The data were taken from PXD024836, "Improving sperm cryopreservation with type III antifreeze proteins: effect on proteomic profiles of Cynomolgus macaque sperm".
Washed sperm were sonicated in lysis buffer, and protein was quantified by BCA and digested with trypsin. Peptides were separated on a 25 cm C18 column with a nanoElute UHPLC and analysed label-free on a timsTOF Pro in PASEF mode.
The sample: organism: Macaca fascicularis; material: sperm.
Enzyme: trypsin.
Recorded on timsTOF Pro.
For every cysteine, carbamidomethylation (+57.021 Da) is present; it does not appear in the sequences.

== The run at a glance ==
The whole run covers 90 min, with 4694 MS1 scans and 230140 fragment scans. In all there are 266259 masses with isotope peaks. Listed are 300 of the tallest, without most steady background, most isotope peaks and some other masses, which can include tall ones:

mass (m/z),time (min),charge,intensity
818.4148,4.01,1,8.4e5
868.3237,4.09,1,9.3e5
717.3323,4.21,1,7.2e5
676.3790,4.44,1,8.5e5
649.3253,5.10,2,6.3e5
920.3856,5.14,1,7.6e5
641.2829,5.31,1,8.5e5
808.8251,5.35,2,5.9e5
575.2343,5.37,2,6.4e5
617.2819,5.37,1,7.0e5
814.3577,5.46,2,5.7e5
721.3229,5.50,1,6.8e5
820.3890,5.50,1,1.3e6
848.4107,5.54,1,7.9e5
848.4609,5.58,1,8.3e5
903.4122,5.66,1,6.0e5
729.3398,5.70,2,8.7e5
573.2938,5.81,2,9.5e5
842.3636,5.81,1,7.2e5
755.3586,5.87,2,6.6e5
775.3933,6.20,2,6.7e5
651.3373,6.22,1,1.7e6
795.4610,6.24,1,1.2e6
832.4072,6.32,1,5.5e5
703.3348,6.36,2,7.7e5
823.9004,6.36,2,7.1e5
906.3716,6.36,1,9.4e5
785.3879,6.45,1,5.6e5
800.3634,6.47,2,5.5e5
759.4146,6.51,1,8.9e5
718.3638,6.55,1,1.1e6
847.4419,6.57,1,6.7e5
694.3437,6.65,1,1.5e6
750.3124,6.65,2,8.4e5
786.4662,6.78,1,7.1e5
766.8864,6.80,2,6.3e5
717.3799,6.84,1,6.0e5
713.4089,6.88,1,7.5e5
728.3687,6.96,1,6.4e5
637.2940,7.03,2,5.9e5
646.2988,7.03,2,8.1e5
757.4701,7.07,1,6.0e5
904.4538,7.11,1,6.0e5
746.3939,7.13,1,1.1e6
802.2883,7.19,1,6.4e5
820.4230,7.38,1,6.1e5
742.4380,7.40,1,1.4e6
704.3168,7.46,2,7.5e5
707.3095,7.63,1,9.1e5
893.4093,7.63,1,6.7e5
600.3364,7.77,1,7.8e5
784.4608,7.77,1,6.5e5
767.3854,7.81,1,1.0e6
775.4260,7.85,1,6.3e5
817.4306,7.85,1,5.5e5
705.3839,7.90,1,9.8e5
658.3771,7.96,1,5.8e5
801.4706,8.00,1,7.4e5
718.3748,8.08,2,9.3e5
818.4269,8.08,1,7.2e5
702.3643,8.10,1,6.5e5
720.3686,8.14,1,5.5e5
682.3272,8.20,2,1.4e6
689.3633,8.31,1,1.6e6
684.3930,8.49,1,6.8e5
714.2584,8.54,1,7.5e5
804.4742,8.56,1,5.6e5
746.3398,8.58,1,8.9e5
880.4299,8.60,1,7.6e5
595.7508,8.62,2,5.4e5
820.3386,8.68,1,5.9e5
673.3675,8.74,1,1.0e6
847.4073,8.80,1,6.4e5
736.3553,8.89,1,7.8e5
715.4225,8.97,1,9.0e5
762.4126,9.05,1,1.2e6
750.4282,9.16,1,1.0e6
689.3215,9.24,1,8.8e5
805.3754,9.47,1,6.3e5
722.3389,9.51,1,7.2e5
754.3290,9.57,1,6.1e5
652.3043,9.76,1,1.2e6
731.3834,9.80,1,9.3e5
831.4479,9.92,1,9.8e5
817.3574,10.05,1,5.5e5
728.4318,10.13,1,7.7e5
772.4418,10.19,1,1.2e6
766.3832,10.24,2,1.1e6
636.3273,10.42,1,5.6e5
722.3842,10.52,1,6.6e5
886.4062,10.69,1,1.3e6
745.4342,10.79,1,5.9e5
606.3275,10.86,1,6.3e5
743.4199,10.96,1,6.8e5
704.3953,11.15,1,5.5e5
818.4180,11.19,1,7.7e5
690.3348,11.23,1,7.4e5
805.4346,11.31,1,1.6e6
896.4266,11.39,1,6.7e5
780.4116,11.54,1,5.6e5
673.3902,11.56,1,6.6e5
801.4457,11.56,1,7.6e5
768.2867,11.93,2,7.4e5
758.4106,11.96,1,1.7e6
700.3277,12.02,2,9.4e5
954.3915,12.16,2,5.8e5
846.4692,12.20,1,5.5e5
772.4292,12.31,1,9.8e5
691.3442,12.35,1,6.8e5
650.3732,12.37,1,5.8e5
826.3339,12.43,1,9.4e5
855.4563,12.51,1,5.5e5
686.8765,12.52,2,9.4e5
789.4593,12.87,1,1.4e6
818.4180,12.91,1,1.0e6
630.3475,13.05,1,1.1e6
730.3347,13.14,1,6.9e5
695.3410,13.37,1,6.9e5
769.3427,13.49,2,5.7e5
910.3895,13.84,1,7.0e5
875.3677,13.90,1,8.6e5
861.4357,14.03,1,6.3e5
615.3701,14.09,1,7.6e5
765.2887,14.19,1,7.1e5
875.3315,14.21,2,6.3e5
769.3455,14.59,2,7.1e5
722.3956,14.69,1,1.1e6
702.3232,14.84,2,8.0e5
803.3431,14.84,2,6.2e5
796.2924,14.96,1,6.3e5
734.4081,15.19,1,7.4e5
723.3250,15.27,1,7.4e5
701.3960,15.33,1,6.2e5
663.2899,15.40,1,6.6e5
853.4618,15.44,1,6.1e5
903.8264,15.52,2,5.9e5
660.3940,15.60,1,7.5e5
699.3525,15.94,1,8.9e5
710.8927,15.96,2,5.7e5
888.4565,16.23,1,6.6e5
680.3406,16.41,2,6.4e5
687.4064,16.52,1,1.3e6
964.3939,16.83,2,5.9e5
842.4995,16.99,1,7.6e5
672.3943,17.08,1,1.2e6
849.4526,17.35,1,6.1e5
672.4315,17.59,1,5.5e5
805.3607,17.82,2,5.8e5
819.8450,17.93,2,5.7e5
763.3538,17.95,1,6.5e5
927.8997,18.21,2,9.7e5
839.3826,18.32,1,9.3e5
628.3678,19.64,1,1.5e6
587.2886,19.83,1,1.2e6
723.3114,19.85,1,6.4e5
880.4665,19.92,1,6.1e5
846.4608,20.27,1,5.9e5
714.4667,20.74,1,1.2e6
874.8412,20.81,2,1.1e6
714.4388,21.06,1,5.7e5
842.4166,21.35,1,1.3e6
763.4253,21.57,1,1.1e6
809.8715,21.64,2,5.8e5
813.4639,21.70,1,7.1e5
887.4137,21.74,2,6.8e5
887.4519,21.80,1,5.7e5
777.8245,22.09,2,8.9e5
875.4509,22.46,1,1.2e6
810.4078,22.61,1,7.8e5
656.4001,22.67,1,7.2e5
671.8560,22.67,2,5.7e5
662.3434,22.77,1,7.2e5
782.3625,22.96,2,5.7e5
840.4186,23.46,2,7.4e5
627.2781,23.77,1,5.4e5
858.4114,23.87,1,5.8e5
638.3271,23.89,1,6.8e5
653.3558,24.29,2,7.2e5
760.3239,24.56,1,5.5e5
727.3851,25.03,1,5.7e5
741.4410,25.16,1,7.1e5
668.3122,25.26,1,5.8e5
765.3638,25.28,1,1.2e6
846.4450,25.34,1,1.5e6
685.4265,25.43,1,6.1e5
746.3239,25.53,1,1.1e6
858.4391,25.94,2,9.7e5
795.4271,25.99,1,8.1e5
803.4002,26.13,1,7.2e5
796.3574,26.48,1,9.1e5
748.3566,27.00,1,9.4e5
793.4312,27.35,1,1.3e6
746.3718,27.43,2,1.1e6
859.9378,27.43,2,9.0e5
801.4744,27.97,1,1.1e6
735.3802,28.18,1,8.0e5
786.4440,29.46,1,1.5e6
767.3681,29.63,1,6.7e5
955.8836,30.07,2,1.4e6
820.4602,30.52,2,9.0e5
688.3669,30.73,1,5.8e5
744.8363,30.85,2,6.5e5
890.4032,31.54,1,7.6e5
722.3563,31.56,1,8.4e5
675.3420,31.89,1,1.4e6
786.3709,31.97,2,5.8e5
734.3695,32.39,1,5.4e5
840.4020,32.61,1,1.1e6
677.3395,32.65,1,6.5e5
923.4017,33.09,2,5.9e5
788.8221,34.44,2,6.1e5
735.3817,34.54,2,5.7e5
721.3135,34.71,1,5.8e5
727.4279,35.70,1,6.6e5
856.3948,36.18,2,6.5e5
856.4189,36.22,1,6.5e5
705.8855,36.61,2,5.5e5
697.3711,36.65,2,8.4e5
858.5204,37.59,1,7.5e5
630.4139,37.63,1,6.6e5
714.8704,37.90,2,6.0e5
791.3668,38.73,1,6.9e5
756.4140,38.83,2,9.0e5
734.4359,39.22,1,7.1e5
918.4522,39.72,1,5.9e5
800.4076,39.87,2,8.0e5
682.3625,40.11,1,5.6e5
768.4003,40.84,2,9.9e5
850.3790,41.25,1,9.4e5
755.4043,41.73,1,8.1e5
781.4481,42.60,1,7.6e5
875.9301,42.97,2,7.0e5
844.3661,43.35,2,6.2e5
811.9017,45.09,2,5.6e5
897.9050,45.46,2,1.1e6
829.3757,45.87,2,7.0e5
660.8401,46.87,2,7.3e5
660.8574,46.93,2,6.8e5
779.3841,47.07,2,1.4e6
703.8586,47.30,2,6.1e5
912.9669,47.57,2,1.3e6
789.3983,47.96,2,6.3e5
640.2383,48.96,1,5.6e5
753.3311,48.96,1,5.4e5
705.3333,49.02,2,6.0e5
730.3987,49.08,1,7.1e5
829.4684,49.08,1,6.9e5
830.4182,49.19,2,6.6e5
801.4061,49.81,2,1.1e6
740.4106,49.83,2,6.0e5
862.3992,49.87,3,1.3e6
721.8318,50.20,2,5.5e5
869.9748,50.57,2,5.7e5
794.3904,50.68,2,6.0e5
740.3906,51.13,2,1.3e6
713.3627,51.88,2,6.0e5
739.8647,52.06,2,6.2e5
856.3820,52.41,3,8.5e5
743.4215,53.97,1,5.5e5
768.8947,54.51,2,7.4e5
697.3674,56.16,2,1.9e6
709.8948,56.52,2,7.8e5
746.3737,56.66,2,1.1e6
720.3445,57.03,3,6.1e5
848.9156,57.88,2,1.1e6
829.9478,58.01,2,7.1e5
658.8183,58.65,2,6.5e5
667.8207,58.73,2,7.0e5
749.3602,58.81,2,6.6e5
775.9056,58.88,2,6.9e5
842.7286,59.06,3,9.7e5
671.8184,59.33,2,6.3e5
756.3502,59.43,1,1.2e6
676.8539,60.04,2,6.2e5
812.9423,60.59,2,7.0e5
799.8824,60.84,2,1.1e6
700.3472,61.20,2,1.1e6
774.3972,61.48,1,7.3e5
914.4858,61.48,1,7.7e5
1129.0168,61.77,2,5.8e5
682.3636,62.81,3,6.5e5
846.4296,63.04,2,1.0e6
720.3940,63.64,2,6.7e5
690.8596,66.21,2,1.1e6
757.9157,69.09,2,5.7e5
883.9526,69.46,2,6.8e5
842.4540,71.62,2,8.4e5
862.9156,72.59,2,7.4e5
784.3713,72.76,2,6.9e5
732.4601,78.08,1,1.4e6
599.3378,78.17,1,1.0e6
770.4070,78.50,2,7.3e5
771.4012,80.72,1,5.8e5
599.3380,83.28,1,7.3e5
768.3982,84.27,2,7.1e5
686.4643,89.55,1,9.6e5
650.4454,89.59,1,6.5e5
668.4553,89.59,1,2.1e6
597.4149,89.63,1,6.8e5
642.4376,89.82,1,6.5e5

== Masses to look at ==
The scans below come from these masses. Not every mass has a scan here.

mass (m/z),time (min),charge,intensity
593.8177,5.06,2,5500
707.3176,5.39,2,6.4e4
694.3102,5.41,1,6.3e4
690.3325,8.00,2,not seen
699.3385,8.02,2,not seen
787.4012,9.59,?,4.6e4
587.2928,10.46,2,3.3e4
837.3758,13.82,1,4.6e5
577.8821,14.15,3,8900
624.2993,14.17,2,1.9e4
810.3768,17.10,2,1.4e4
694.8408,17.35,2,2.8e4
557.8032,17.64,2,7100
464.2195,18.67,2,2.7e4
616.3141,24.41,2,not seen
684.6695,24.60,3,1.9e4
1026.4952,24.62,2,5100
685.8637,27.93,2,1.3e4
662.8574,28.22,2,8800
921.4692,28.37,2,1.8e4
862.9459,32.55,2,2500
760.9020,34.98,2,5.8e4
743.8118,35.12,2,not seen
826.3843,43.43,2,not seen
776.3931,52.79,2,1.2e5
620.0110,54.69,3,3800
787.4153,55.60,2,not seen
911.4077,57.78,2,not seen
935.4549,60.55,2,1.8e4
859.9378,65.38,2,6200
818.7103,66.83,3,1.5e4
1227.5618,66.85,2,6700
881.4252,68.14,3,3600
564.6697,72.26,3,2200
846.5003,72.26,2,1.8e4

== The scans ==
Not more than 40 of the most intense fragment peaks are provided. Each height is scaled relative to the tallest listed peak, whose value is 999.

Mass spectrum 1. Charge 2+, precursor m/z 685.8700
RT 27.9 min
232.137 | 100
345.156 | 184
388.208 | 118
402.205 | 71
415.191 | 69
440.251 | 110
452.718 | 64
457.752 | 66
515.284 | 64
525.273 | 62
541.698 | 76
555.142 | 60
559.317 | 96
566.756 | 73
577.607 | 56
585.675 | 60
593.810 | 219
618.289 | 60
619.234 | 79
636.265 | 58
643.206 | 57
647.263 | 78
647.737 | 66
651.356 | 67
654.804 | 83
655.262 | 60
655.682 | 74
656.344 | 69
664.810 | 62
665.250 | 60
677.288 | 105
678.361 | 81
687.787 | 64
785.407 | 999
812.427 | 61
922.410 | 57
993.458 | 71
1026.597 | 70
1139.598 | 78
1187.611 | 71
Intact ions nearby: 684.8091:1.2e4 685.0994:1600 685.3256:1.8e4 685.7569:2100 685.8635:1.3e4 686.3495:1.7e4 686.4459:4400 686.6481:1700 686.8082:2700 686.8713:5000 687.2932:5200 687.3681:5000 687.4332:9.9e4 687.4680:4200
Interpreted peaks: y2 232.137 | y5 559.317 | y7 785.407 | y9 1026.597 | y10^2 593.810 | b3 345.156 | b7 812.427 | b10 1139.598
Top hit: ALCLKPEIVN[Deamidated]GR
Confidence: fair, 75%
Lower-ranked matches: other (speculative, 25%)

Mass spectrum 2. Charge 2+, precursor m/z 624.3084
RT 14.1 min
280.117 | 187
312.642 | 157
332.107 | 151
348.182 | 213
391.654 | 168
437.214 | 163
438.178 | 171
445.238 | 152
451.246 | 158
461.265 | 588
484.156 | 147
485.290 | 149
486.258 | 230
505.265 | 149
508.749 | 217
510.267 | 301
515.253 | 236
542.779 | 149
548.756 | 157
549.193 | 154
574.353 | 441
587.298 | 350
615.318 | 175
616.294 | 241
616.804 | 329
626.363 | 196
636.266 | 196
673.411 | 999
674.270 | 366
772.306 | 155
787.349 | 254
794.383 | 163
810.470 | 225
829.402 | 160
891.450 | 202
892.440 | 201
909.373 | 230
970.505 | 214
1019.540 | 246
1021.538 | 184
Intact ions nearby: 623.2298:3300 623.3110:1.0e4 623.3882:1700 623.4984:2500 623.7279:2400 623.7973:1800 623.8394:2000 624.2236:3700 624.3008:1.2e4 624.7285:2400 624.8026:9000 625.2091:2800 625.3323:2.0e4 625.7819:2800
Interpreted peaks: y3 348.182 | y4 461.265 | y5 574.353 | y6 673.411 | y7 810.470 | y8 970.505 | y9^2 542.779 | b5 674.270 | b6 787.349 | precursor-H2O^2 615.318
Top hit: YNCHVLLNSK
Confidence: firm, 99%

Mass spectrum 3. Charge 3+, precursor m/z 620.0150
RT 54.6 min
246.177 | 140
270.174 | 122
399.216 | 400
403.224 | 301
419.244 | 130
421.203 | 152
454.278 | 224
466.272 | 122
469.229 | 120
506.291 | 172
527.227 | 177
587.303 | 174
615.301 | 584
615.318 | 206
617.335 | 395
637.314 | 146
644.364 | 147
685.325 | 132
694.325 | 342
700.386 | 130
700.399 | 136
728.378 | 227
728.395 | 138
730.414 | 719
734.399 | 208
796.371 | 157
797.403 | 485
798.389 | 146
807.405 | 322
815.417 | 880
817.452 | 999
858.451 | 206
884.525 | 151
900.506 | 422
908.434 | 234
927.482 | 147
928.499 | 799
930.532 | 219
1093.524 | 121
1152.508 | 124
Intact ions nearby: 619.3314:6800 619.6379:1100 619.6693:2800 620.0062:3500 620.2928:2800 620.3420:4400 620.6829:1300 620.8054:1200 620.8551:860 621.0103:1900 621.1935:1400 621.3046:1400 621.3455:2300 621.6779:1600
Interpreted peaks: y4 454.278 | y5 617.335 | y6 730.414 | y7 817.452 | y8 930.532 | b5 615.318 | b6 728.395 | b7 815.417 | b8 928.499 | b4-NH3 469.229 | b7-H2O 797.403 | b7-NH3 798.389 | b7-H2O^2 399.216 | a8 900.506 | internal SLYG 421.203
Top hit: RELSELSLLSLYGIHK
Confidence: firm, 99%

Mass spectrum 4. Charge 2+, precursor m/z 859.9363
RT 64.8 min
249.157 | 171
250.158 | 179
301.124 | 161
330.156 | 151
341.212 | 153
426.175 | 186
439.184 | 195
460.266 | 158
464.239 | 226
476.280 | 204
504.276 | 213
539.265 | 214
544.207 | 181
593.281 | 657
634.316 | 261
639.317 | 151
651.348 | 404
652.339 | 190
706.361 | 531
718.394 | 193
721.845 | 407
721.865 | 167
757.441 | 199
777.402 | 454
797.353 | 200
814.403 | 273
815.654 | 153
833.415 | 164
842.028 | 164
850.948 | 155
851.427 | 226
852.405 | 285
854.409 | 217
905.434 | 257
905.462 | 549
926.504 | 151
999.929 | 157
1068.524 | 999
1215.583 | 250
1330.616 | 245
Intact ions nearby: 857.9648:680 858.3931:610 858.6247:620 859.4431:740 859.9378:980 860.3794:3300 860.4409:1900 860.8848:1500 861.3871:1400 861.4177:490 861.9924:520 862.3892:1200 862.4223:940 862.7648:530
Interpreted peaks: y4 464.239 | y5 593.281 | y6 706.361 | y7 777.402 | y8 905.462 | y9 1068.524 | y10 1215.583 | y12^2 721.865 | b4 504.276 | b5 651.348 | b6 814.403 | b5-NH3 634.316 | a2 249.157 | a4 476.280 | precursor-NH3^2 851.427 | internal LIN 341.212
Top hit: YLINFYQAIETTSR
Confidence: firm, 99%

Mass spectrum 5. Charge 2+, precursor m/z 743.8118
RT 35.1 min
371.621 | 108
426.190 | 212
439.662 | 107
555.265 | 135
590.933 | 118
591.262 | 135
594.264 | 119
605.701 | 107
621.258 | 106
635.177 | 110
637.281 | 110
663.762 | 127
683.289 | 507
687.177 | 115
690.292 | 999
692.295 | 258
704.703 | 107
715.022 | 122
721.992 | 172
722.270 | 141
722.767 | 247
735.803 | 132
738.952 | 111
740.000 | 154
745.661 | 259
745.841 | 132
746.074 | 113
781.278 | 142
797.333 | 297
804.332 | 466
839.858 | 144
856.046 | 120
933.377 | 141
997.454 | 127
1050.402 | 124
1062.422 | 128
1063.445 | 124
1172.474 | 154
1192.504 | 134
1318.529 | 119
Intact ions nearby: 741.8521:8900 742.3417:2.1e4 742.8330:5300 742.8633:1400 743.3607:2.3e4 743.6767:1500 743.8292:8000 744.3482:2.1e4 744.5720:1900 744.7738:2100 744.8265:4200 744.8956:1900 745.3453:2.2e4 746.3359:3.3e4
Interpreted peaks: y6 690.292 | y7 804.332 | y8 933.377 | y11 1318.529 | b4 426.190 | b6 683.289 | b7 797.333 | y10-NH3 1172.474
Top hit: PAEQQENPSGNCR
Confidence: good, 90%

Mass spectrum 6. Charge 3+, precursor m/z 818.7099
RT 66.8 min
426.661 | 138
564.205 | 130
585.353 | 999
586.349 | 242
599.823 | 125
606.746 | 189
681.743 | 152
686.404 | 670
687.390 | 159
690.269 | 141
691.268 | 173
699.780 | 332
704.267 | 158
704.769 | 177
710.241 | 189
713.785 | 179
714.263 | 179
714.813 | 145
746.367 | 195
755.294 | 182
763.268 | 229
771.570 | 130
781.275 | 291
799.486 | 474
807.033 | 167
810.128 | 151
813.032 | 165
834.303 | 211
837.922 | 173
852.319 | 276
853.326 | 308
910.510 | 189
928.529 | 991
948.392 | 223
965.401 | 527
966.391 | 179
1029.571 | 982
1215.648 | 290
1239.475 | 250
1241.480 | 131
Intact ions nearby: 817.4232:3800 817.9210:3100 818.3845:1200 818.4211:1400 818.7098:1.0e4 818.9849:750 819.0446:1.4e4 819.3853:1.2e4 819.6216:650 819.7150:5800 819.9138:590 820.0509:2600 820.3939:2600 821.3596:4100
Interpreted peaks: y5 585.353 | y6 686.404 | y7 799.486 | y8 928.529 | y9 1029.571 | y10 1215.648 | b5 710.241 | b6 781.275 | b7 852.319 | b7^2 426.661 | b8 965.401 | b10 1239.475 | y8-H2O 910.510 | y10-NH3^2 599.823 | b6-H2O 763.268 | b7-H2O 834.303 | b11-H2O^2 704.267 | b11-NH3^2 704.769 | b12-H3PO4^2 714.813 | b12-NH3^2 755.294 | precursor-NH3^3 813.032
Top hit: ERS[Phospho]EQAALCNWTELTPEVLK
Confidence: firm, 98%

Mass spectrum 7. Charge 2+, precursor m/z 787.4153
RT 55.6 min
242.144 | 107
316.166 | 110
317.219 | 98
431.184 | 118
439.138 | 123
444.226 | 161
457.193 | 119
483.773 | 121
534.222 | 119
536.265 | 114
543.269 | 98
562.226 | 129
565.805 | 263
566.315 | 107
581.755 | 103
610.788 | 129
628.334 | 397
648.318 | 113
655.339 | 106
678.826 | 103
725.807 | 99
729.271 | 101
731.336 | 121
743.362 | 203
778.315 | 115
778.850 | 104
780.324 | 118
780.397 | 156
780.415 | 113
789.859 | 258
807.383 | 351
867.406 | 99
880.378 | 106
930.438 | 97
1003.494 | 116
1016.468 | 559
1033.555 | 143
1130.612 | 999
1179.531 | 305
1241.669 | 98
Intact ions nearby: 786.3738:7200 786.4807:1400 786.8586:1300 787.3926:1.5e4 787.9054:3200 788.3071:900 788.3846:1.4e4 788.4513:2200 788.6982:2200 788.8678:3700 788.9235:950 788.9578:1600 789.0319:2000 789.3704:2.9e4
Interpreted peaks: y7 807.383 | y9 1033.555 | y10 1130.612 | y10^2 565.805 | b3 316.166 | b4 444.226
Top hit: AMLQPLLDNQVGFK
Confidence: tentative, 60%
Lower-ranked matches: other (tentative, 40%)

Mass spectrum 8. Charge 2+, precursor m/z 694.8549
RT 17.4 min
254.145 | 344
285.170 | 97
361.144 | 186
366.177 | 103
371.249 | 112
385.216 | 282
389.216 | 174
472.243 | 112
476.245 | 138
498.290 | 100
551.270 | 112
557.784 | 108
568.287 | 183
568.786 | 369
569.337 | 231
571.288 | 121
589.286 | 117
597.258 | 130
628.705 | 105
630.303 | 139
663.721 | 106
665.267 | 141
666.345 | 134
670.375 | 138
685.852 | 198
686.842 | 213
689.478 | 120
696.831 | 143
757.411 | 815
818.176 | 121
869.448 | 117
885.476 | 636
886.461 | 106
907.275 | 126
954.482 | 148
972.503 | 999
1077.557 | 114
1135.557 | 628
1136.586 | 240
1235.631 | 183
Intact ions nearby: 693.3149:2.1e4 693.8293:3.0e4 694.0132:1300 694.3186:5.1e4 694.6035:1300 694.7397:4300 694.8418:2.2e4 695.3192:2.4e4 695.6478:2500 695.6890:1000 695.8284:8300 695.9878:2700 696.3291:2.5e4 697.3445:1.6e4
Interpreted peaks: y3 385.216 | y5 569.337 | y6 670.375 | y7 757.411 | y8 885.476 | y9 972.503 | y10 1135.557 | y10^2 568.287 | y12^2 666.345 | b3 254.145 | y9-H2O 954.482 | precursor-H2O^2 685.852
Top hit: GPVYSQSTALTHK
Confidence: firm, 99%

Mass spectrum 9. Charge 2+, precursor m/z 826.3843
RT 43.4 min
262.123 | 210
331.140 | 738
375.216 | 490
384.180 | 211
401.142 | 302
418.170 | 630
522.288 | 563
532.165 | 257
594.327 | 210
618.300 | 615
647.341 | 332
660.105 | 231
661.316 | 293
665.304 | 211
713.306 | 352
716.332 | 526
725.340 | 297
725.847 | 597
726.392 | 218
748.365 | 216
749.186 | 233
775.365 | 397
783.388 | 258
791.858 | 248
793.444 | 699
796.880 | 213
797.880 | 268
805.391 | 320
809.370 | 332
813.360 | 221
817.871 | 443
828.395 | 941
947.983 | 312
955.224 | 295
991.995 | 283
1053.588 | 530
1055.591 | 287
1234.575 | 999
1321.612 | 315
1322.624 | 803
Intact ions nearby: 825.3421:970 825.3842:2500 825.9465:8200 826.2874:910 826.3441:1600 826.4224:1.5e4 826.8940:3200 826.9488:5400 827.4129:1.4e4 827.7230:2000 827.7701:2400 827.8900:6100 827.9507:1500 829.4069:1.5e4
Interpreted peaks: y3 375.216 | y4 522.288 | y7 793.444 | y11 1234.575 | y12 1321.612 | y12^2 661.316 | y13^2 725.340 | b3 331.140 | b4 418.170 | y13-H2O^2 716.332 | b4-NH3 401.142 | precursor-NH3^2 817.871
Top hit: AMQSPNDDSLAFLDK
Confidence: fair, 75%
Lower-ranked matches: other (speculative, 25%)

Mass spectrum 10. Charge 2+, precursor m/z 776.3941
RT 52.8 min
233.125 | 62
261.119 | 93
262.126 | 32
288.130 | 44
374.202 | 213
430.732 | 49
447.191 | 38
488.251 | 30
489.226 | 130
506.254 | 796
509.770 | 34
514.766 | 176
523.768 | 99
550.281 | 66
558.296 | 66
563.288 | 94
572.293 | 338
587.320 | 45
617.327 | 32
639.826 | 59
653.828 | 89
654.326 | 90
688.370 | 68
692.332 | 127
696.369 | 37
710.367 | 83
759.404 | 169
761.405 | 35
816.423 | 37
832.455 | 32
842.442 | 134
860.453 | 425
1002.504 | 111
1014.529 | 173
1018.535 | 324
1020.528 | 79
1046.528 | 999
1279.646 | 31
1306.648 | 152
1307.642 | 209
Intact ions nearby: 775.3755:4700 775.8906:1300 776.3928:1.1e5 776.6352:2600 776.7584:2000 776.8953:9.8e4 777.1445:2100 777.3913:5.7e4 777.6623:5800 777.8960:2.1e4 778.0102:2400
Interpreted peaks: y4 506.254 | y5 692.332 | b5 587.320 | b6 688.370 | b7 759.404 | b8 860.453 | b8^2 430.732 | b9 1046.528 | b9^2 523.768 | b10^2 572.293 | b11 1306.648 | b11^2 653.828 | b12^2 710.367 | y4-NH3 489.226 | b8-H2O 842.442 | b9-H2O^2 514.766 | b10-H2O^2 563.288 | a8 832.455 | a9 1018.535 | internal PY-CO 233.125 | internal PY 261.119 | internal TW 288.130 | internal PYL 374.202 | b11^2 isotope 654.326 | b11 isotope 1307.642
Top hit: RPGIYTATWPYLN
Confidence: firm, 99%

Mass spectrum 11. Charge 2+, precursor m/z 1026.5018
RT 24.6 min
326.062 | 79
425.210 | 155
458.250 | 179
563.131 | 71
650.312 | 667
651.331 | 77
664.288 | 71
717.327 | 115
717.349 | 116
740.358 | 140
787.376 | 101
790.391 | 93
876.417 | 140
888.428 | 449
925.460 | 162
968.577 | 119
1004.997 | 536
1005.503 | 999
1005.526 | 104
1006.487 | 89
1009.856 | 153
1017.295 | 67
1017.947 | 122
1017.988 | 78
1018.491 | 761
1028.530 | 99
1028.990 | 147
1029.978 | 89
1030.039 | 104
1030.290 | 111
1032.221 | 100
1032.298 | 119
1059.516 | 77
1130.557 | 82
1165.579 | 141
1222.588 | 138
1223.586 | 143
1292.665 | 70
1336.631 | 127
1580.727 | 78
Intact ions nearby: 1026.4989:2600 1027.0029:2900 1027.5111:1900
Interpreted peaks: y3 425.210 | y5 650.312 | y6 787.376 | y7 888.428 | y8 1059.516 | y9 1222.588 | y12^2 740.358 | y16^2 925.460 | b5 458.250 | b8 717.349 | precursor-NH3^2 1017.988 | y9 isotope 1223.586
Top hit: TTVGVDGSLYK[Carbamyl]THPQYSR
Confidence: tentative, 40%
Lower-ranked matches: other (tentative, 60%)

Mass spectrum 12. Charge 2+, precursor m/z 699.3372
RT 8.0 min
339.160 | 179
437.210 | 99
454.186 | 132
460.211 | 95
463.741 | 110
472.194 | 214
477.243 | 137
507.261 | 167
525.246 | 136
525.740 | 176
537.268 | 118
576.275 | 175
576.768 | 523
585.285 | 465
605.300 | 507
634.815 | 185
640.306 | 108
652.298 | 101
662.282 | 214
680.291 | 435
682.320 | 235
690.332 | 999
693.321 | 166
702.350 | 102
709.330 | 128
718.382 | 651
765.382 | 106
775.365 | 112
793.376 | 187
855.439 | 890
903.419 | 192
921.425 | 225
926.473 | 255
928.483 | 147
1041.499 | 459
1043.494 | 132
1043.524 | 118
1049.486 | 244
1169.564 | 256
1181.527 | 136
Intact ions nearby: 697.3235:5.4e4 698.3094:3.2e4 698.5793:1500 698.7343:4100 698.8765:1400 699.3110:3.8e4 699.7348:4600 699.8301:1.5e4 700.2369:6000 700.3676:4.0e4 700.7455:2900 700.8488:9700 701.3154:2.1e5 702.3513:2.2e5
Interpreted peaks: y4 477.243 | y5 605.300 | y6 718.382 | y7 855.439 | y8 926.473 | y8^2 463.741 | y9 1041.499 | y10 1169.564 | y10^2 585.285 | y11^2 634.815 | b4 472.194 | b6 680.291 | b7 793.376 | b8 921.425 | b9 1049.486 | b9^2 525.246 | y10-H2O^2 576.275 | y10-NH3^2 576.768 | b3-H2O 339.160 | b4-H2O 454.186 | b6-H2O 662.282 | b7-H2O 775.365 | b8-H2O 903.419 | a6 652.298 | a7 765.382 | precursor-H2O^2 690.332 | internal DAHI 437.210 | internal HIQQ 507.261
Top hit: EVQDAHIQQMAK
Confidence: firm, 99%

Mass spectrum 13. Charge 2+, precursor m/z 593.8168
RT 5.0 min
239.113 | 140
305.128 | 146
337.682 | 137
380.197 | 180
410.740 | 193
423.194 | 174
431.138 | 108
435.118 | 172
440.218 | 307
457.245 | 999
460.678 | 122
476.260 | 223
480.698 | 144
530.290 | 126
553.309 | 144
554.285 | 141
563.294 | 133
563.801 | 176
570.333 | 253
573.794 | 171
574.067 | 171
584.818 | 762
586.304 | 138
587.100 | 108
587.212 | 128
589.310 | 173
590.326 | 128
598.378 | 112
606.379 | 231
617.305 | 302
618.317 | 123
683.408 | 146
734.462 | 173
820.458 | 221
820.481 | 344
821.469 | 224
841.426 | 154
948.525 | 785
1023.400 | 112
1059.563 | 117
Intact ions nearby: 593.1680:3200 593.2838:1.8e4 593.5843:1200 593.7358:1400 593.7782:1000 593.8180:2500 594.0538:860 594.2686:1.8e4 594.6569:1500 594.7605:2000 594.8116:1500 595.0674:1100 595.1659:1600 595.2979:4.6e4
Interpreted peaks: y4 457.245 | y5 570.333 | y6 683.408 | y7 820.481 | y7^2 410.740 | y8 948.525 | b2 239.113 | b5 617.305 | y4-NH3 440.218 | y5-NH3 553.309 | a5 589.310 | precursor-H2O^2 584.818
Top hit: HTQHILPQGR
Confidence: firm, 98%

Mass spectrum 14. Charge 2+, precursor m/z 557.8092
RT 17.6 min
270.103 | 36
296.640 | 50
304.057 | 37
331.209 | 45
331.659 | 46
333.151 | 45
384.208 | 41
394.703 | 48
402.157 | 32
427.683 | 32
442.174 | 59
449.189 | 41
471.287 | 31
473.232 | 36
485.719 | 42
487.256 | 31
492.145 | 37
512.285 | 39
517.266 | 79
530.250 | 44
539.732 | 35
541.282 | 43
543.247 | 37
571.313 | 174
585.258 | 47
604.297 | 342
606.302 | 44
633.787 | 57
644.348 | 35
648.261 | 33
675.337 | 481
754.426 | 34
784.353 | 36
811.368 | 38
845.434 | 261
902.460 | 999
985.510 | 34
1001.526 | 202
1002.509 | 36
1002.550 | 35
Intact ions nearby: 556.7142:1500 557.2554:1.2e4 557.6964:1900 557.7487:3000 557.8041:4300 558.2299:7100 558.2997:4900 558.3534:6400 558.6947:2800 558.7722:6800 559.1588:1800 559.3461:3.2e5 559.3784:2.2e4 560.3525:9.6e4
Interpreted peaks: y4 517.266 | y5 604.297 | y6 675.337 | y8 845.434 | y9 902.460 | y10 1001.526 | internal ASEN 402.157
Top hit: LVGGLASENVR
Confidence: firm, 99%

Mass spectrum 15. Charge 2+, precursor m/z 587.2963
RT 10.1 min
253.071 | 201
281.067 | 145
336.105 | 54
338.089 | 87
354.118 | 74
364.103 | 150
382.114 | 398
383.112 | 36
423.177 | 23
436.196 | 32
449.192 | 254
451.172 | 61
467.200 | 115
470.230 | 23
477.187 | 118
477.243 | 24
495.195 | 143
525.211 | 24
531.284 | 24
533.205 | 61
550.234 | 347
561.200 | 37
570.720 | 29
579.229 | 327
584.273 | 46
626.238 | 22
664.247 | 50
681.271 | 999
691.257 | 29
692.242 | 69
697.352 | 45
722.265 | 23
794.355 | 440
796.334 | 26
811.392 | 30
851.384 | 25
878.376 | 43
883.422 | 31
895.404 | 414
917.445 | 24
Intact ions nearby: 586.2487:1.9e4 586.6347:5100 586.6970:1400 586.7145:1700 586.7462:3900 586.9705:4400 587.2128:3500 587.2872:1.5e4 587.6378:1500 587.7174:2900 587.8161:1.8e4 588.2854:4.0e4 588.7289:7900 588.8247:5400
Interpreted peaks: y4 477.243 | b4 470.230 | b5 584.273 | b6 697.352
Top hit: TRPDNLWGSK
Confidence: good, 90%

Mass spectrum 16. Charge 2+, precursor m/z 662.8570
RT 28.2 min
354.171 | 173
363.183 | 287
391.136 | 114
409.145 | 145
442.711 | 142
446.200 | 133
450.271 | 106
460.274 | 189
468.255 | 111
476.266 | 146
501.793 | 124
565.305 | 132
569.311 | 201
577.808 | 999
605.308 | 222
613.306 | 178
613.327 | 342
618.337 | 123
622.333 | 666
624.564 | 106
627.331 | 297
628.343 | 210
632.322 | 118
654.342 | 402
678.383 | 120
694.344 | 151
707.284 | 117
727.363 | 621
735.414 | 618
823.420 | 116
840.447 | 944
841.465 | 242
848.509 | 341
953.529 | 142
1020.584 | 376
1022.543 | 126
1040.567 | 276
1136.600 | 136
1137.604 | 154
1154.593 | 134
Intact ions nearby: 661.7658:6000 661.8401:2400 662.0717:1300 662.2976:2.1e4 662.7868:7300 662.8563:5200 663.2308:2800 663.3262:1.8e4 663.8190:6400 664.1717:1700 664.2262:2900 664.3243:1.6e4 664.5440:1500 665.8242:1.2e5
Interpreted peaks: y3 363.183 | y4 476.266 | y5 613.327 | y6 727.363 | y7 840.447 | y8 953.529 | y9 1040.567 | y10 1154.593 | y10^2 577.808 | y11^2 627.331 | y7-NH3 823.420 | y9-H2O 1022.543 | y10-H2O 1136.600 | y11-H2O^2 618.337 | b4-H2O 354.171 | precursor-NH3^2 654.342 | y10-H2O isotope 1137.604
Top hit: AVNSLLNHLTDK
Confidence: firm, 99%

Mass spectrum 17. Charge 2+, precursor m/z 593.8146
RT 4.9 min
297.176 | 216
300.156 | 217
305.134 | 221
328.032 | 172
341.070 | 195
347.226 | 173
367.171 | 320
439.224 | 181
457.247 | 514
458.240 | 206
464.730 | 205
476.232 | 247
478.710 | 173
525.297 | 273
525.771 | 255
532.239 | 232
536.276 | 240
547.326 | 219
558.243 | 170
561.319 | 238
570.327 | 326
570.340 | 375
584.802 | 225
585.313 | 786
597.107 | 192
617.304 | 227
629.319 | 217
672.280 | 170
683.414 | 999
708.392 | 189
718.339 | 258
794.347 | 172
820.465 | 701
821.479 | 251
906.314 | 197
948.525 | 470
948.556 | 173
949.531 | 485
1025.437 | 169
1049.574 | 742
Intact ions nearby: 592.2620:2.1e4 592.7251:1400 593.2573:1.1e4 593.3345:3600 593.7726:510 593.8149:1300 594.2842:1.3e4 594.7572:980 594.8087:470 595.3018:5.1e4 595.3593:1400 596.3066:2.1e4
Same precursor as scan 13 and at about the same time. Shared peaks include that scan's b5, y4, y5, y6, y7 and y8.
Interpreted peaks: y4 457.247 | y5 570.340 | y6 683.414 | y7 820.465 | y8 948.525 | y9 1049.574 | y9^2 525.297 | b3 367.171 | b5 617.304 | b5-H2O^2 300.156 | precursor-H2O^2 584.802 | precursor-NH3^2 585.313 | y8 isotope 949.531
Top hit: HTQHILPQGR
Confidence: good, 90%

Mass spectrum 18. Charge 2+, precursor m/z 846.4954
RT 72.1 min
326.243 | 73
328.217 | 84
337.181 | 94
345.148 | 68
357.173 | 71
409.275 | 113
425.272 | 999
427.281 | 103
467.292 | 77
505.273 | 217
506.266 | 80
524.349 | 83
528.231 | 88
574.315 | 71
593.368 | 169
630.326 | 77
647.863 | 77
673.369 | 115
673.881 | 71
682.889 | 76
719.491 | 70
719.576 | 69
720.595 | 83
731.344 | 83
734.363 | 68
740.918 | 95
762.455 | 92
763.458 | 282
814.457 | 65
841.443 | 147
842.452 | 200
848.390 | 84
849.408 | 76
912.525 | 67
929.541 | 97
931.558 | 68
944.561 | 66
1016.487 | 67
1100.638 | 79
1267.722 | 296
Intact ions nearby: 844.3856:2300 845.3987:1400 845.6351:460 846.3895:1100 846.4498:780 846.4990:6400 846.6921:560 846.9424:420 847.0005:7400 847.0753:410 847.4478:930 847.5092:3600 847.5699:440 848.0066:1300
Interpreted peaks: y3 328.217 | y4 425.272 | y6 593.368 | y10 929.541 | b3 326.243 | b5 524.349 | b8 763.458 | b10 931.558 | b14 1267.722 | b4-H2O 409.275 | internal PPAAPA 505.273
Top hit: LVLTPPAAPAPAPAPPLV
Confidence: good, 90%

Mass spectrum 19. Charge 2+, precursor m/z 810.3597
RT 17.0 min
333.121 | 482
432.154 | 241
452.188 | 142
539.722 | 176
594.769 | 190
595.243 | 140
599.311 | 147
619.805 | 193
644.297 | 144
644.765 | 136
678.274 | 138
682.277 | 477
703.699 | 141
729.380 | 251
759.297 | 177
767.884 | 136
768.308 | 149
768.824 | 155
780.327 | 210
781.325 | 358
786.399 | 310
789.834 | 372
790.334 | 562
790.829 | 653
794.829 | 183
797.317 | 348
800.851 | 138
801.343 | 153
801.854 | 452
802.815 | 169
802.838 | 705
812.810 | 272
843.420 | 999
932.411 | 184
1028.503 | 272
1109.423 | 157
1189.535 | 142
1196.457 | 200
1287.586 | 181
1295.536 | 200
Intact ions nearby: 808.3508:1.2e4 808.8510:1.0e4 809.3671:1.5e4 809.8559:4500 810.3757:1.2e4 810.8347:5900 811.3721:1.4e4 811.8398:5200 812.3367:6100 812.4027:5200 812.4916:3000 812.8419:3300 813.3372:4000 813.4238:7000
Interpreted peaks: y6 729.380 | y7 786.399 | y8 843.420 | y10 1028.503 | y11^2 594.769 | y12 1287.586 | y12^2 644.297 | b3 333.121 | b7-H2O 759.297 | precursor-H2O^2 801.343 | precursor-NH3^2 801.854
Top hit: NSMVCNAGGPTNLER
Confidence: good, 90%

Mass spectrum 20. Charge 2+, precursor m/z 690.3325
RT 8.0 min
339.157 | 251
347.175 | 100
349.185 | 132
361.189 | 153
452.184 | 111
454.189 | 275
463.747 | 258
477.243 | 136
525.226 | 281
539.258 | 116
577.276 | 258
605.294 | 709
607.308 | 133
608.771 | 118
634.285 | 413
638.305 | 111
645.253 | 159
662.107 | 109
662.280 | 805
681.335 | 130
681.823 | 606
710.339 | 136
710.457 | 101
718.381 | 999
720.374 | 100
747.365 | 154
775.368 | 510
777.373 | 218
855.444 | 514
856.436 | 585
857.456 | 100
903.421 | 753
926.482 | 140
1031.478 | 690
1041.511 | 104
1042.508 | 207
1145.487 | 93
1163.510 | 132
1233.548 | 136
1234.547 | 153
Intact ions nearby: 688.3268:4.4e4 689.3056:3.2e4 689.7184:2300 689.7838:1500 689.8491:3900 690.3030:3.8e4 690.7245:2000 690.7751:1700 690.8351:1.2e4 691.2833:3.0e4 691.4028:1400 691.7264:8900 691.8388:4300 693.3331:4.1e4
Compared with scan 12, this peptide measures about 18.01 Da lighter. The peaks in common include scan 12's y4, y5, y6, y7, y8, y8^2 and y9. Moved by the same mass: scan 12's b4 to 454.189, b6 to 662.280, b7 to 775.368, b8 to 903.421, b9 to 1031.478.
Interpreted peaks: y3 349.185 | y4 477.243 | y5 605.294 | y6 718.381 | y7 855.444 | y8 926.482 | y8^2 463.747 | y9 1041.511 | b3 339.157 | b4 454.189 | b5 525.226 | b6 662.280 | b7 775.368 | b8 903.421 | b9 1031.478 | b11 1233.548 | b6-NH3 645.253 | b10-NH3 1145.487 | b11-NH3^2 608.771 | a6 634.285 | a7 747.365 | precursor-H2O^2 681.335 | precursor-NH3^2 681.823 | internal QDAH 452.184 | b11 isotope 1234.547
Top hit: [Glu->pyro-Glu]-EVQDAHIQQMAK
Confidence: fair, 75%
Lower-ranked matches: other (speculative, 25%)

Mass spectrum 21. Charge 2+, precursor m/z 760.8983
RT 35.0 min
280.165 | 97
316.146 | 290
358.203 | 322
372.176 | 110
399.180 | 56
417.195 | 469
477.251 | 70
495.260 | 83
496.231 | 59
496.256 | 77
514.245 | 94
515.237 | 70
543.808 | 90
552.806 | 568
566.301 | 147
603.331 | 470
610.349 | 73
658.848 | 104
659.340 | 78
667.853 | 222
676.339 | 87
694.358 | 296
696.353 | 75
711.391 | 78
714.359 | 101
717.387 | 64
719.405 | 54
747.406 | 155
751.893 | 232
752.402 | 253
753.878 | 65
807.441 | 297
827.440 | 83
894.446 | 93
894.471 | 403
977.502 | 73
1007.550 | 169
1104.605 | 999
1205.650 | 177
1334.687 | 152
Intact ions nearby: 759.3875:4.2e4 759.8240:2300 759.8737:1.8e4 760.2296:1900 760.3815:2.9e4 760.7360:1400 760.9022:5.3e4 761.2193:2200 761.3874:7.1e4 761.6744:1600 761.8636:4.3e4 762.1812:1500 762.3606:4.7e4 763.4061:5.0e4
Interpreted peaks: y3 358.203 | y4 495.260 | y5 566.301 | y6 694.358 | y7 807.441 | y8 894.471 | y9 1007.550 | y10 1104.605 | y10^2 552.806 | y11 1205.650 | y11^2 603.331 | y12 1334.687 | y12^2 667.853 | y13^2 717.387 | b3 316.146 | b4 417.195 | b5 514.245 | b7 714.359 | b8 827.440 | y4-H2O 477.251 | y10-H2O^2 543.808 | y12-H2O^2 658.848 | y12-NH3^2 659.340 | b4-H2O 399.180 | b5-H2O 496.231 | b7-H2O 696.353 | precursor-H2O^2 751.893 | internal PLSIQA 610.349
Top hit: SVETPLSIQAHPNK
Confidence: firm, 99%

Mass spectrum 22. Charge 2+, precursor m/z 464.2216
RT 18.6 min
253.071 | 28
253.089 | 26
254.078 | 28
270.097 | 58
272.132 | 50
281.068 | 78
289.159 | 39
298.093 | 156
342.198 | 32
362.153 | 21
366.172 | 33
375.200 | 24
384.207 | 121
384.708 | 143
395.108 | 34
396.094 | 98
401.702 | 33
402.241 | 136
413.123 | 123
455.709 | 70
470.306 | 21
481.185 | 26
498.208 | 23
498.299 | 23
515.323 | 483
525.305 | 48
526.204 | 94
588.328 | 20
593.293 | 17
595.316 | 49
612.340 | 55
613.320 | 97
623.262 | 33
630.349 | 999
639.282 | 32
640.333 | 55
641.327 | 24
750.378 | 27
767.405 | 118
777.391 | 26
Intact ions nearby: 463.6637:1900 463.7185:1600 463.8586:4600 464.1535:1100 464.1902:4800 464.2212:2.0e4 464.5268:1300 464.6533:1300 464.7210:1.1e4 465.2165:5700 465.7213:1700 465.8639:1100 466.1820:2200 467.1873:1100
Interpreted peaks: y2 289.159 | y3 402.241 | y4 515.323 | y5 630.349 | y6 767.405 | y6^2 384.207 | b2 298.093 | b3 413.123 | b4 526.204 | b5 639.282 | y2-NH3 272.132 | y4-NH3 498.299 | y5-H2O 612.340 | y5-NH3 613.320 | y6-NH3 750.378 | y6-H2O^2 375.200 | b3-H2O 395.108 | a2 270.097 | a4 498.208 | precursor-NH3^2 455.709 | internal HD 253.089 | internal DLL 342.198 | internal HDL 366.172
Top hit: CHDLLNR
Confidence: firm, 99%

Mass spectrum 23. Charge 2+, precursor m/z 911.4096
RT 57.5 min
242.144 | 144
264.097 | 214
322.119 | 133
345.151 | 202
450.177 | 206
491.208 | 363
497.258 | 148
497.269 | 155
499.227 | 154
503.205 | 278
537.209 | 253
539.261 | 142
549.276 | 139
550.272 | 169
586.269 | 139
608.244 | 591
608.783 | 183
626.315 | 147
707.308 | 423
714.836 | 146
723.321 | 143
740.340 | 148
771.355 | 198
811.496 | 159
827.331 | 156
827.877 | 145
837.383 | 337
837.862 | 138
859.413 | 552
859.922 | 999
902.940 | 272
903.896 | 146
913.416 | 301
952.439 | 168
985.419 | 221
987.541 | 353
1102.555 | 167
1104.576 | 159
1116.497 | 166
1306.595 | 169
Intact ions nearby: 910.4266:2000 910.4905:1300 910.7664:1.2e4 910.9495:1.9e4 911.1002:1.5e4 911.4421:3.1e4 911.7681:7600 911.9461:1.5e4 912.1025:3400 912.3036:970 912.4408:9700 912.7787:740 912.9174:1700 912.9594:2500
Interpreted peaks: y2 264.097 | y3 450.177 | y4 537.209 | y5 608.244 | y6 707.308 | b9 952.439 | b14-NH3^2 771.355 | b15-H2O^2 827.877 | internal ASW 345.151
Top hit: NHSVAESLNYVASWNM
Confidence: fair, 80%
Lower-ranked matches: other (speculative, 20%)

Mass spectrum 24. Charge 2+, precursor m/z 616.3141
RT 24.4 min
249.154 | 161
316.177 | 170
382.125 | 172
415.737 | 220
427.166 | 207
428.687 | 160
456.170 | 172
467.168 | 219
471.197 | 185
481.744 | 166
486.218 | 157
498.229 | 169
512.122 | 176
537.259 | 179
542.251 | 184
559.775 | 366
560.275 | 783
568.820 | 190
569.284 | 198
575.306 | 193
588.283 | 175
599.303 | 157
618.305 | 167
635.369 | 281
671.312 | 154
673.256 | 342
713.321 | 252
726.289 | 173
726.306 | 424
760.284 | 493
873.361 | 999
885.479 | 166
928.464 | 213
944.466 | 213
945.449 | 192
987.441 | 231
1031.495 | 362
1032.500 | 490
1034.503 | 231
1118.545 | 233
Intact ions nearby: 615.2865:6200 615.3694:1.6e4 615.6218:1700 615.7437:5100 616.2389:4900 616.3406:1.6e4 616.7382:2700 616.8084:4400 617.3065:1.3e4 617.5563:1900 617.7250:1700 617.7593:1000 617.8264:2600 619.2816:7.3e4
Interpreted peaks: y5 635.369 | y8 944.466 | y9 1031.495 | y10 1118.545 | y10^2 559.775 | b7 726.306 | b8 873.361
Top hit: ISSDGHEFIVK
Confidence: firm, 99%

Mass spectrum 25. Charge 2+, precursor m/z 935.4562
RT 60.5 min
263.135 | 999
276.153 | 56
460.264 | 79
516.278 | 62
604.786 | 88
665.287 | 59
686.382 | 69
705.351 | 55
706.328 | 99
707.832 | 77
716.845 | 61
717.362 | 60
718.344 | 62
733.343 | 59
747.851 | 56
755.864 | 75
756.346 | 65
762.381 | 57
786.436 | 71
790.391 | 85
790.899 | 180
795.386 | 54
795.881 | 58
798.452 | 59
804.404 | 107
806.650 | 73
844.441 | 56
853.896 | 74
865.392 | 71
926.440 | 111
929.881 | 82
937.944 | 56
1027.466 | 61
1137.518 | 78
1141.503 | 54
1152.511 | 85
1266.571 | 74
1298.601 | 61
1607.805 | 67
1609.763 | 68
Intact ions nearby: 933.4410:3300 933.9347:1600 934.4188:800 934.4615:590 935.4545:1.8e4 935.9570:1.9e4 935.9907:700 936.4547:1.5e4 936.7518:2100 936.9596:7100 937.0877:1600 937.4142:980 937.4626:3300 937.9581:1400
Interpreted peaks: y2 263.135 | y5 516.278 | y7 686.382 | y9 844.441 | b14^2 706.328 | b16 1607.805 | b16^2 804.404 | b16-H2O^2 795.386 | b16-NH3^2 795.881 | precursor-H2O^2 926.440
Top hit: KPCGLGSYYGTIGGPVPF
Confidence: tentative, 50%
Lower-ranked matches: other (tentative, 50%)

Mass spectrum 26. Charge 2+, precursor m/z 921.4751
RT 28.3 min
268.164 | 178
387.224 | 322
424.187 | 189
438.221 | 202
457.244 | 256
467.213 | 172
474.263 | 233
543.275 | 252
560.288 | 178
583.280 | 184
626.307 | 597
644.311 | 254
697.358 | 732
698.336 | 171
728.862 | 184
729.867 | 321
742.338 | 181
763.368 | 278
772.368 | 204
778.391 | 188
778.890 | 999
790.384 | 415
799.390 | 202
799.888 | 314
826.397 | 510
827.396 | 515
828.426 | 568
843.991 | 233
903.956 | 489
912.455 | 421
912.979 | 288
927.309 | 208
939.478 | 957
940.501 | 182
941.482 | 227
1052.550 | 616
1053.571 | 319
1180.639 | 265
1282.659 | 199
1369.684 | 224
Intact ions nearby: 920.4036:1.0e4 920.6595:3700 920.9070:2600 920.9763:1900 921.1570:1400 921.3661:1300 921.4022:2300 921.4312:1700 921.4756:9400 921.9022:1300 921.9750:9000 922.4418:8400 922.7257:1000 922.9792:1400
Interpreted peaks: y5 560.288 | y6 697.358 | y7 826.397 | y8 939.478 | y9 1052.550 | y10 1180.639 | y14^2 778.890 | y15^2 828.426 | b4 387.224 | b5 474.263 | b8 790.384 | b12 1282.659 | b14^2 763.368 | b3-H2O 268.164 | b6-H2O 543.275 | b7-H2O 644.311 | b8-H2O 772.368 | precursor-H2O^2 912.455 | precursor-NH3^2 912.979 | y7 isotope 827.396
Top hit: SVVTSSTQILEHQDAVK
Confidence: firm, 99%

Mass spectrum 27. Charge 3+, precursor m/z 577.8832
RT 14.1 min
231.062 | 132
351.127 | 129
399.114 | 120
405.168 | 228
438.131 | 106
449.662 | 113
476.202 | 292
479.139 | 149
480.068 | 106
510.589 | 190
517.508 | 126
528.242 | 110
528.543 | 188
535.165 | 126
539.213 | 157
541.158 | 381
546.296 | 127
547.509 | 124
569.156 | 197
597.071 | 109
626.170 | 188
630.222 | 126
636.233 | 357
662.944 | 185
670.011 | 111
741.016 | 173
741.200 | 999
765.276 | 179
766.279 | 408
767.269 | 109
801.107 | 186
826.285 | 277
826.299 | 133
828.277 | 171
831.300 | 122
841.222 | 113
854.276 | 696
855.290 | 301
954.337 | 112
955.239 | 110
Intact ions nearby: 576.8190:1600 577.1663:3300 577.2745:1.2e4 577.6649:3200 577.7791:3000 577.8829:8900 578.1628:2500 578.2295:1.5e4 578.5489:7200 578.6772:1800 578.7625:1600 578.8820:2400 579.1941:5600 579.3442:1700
Interpreted peaks: y3 405.168 | y4 476.202 | y5 636.233 | y6 765.276 | b4 569.156 | b5 626.170 | b6 741.200 | b7 854.276 | a4 541.158 | a7 826.285
Top hit: [Glu->pyro-Glu]-ECCHGDLLECADDR
Confidence: fair, 75%
Lower-ranked matches: other (speculative, 25%)

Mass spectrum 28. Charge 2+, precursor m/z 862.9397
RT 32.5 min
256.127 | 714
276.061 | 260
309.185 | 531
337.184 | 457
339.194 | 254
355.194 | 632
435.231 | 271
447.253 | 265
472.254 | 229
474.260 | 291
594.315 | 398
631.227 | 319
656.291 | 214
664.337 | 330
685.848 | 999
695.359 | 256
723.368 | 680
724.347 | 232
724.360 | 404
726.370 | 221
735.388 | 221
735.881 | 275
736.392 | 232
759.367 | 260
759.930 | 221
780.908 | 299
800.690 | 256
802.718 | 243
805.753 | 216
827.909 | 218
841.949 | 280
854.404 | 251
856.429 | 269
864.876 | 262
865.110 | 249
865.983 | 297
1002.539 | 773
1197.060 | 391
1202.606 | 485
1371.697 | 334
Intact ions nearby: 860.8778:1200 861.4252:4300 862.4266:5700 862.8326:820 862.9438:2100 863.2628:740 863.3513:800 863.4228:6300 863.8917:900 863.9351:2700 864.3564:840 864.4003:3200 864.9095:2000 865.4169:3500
Interpreted peaks: y8 1002.539 | y10 1202.606 | y12^2 685.848 | y13^2 735.388 | b3 256.127 | b4 355.194 | b7 594.315 | b8 723.368 | y13-H2O^2 726.370 | b4-H2O 337.184
Top hit: APSVPAAEPEYPK[Carbamyl]GIR
Confidence: speculative, 35%
Lower-ranked matches: other (fair, 65%)

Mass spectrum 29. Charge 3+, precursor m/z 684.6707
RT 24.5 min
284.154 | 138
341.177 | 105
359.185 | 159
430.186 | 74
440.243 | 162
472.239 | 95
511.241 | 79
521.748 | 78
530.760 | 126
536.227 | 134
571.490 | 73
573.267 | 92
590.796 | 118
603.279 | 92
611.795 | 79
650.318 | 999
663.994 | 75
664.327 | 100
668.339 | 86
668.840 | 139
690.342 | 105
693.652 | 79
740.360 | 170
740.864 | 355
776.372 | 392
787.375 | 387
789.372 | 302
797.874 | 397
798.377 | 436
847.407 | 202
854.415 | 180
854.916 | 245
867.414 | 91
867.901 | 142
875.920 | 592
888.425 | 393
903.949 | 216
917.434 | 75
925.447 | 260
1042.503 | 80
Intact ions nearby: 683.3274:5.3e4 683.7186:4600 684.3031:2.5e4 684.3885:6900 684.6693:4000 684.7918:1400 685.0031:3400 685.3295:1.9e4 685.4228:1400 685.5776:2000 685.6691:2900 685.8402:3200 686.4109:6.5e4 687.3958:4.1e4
Interpreted peaks: y5 650.318 | y6 787.375 | y7 888.425 | y9^2 611.795 | y10^2 668.339 | y12^2 740.360 | y13^2 797.874 | y14^2 847.407 | y15^2 875.920 | y16^2 925.447 | b4 359.185 | y8-NH3 1042.503 | y8-NH3^2 521.748 | y9-NH3^2 603.279 | y15-NH3^2 867.414 | b3-H2O 284.154 | b4-H2O 341.177 | b5-H2O 440.243 | internal YK[Carbamyl]TH 573.267 | y10^2 isotope 668.840 | y13^2 isotope 798.377
Top hit: TTVGVDGSLYK[Carbamyl]THPQYSR
Confidence: good, 85%
Lower-ranked matches: other (speculative, 15%)

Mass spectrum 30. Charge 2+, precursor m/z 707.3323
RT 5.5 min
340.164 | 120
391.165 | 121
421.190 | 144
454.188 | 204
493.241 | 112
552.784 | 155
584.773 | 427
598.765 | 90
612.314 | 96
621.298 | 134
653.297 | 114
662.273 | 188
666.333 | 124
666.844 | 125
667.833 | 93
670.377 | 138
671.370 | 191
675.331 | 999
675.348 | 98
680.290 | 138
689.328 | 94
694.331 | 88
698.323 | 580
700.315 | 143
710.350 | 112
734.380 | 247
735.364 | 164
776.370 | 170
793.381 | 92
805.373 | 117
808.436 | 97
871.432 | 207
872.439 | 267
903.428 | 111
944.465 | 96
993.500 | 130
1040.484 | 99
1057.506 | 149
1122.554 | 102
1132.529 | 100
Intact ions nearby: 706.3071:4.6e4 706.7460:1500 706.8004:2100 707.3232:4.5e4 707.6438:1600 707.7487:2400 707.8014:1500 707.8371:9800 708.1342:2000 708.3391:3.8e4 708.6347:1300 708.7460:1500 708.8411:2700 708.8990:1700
Compared with scan 12, the neutral mass is about 15.99 Da heavier. Shared peaks include that scan's b6 and b7. Moved by the same mass: scan 12's y4 to 493.241, y5 to 621.298, y6 to 734.380, y7 to 871.432, y9 to 1057.506.
Interpreted peaks: y4 493.241 | y5 621.298 | y6 734.380 | y7 871.432 | y9 1057.506 | b6 680.290 | b7 793.381 | b10^2 598.765 | y9-CH4SO 993.500 | y9-NH3 1040.484 | y10-NH3^2 584.773 | b4-H2O 454.188 | b6-H2O 662.273 | b8-H2O 903.428 | b10-CH4SO 1132.529 | precursor-H2O^2 698.323
Top hit: EVQDAHIQQM[Oxidation]AK
Confidence: firm, 99%

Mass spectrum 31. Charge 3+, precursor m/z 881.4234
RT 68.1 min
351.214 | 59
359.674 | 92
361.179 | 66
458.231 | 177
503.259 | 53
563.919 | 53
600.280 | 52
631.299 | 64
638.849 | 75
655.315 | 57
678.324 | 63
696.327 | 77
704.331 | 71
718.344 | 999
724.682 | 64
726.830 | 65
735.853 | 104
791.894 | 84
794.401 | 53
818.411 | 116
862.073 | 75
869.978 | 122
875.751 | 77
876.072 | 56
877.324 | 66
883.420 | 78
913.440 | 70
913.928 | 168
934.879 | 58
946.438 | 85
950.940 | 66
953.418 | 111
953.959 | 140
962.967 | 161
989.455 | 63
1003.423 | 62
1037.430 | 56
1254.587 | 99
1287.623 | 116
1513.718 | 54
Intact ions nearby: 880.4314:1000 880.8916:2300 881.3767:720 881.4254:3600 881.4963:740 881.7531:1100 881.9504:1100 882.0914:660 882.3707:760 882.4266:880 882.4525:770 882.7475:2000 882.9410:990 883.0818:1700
Interpreted peaks: y3 361.179 | y4 458.231 | y6 718.344 | y6^2 359.674 | y8 946.438 | y11 1287.623 | b5 631.299 | b10 1254.587 | b11^2 678.324 | b13^2 791.894 | b15^2 913.440 | b16^2 962.967 | b12-NH3^2 726.830 | b16-H2O^2 953.959 | precursor-NH3^3 875.751
Top hit: KEPFELEAFYTNLNEVPYPDAR
Confidence: good, 90%

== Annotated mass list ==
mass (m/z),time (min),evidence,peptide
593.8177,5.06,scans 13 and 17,HTQHILPQGR
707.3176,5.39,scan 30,EVQDAHIQQM[Oxidation]AK
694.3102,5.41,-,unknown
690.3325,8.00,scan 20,[Glu->pyro-Glu]-EVQDAHIQQMAK (uncertain)
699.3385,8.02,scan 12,EVQDAHIQQMAK
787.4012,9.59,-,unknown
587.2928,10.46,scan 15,TRPDNLWGSK
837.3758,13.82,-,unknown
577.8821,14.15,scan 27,[Glu->pyro-Glu]-ECCHGDLLECADDR (uncertain)
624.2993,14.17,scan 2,YNCHVLLNSK
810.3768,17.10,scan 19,NSMVCNAGGPTNLER
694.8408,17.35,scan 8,GPVYSQSTALTHK
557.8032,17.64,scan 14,LVGGLASENVR
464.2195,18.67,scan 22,CHDLLNR
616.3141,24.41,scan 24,ISSDGHEFIVK
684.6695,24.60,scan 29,TTVGVDGSLYK[Carbamyl]THPQYSR
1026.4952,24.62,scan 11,TTVGVDGSLYK[Carbamyl]THPQYSR (only a guess)
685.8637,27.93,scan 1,ALCLKPEIVN[Deamidated]GR (uncertain)
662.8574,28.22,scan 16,AVNSLLNHLTDK
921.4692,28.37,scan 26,SVVTSSTQILEHQDAVK
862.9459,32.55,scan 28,APSVPAAEPEYPK[Carbamyl]GIR (only a guess)
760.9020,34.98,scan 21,SVETPLSIQAHPNK
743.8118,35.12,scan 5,PAEQQENPSGNCR
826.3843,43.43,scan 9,AMQSPNDDSLAFLDK (uncertain)
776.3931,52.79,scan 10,RPGIYTATWPYLN
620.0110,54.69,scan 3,RELSELSLLSLYGIHK
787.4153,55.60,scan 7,AMLQPLLDNQVGFK (uncertain)
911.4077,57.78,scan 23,NHSVAESLNYVASWNM (uncertain)
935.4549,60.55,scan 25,KPCGLGSYYGTIGGPVPF (only a guess)
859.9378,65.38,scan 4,YLINFYQAIETTSR
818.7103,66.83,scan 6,ERS[Phospho]EQAALCNWTELTPEVLK
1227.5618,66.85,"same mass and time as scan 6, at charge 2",ERS[Phospho]EQAALCNWTELTPEVLK
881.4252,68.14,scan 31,KEPFELEAFYTNLNEVPYPDAR
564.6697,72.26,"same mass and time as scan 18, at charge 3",LVLTPPAAPAPAPAPPLV
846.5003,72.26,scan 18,LVLTPPAAPAPAPAPPLV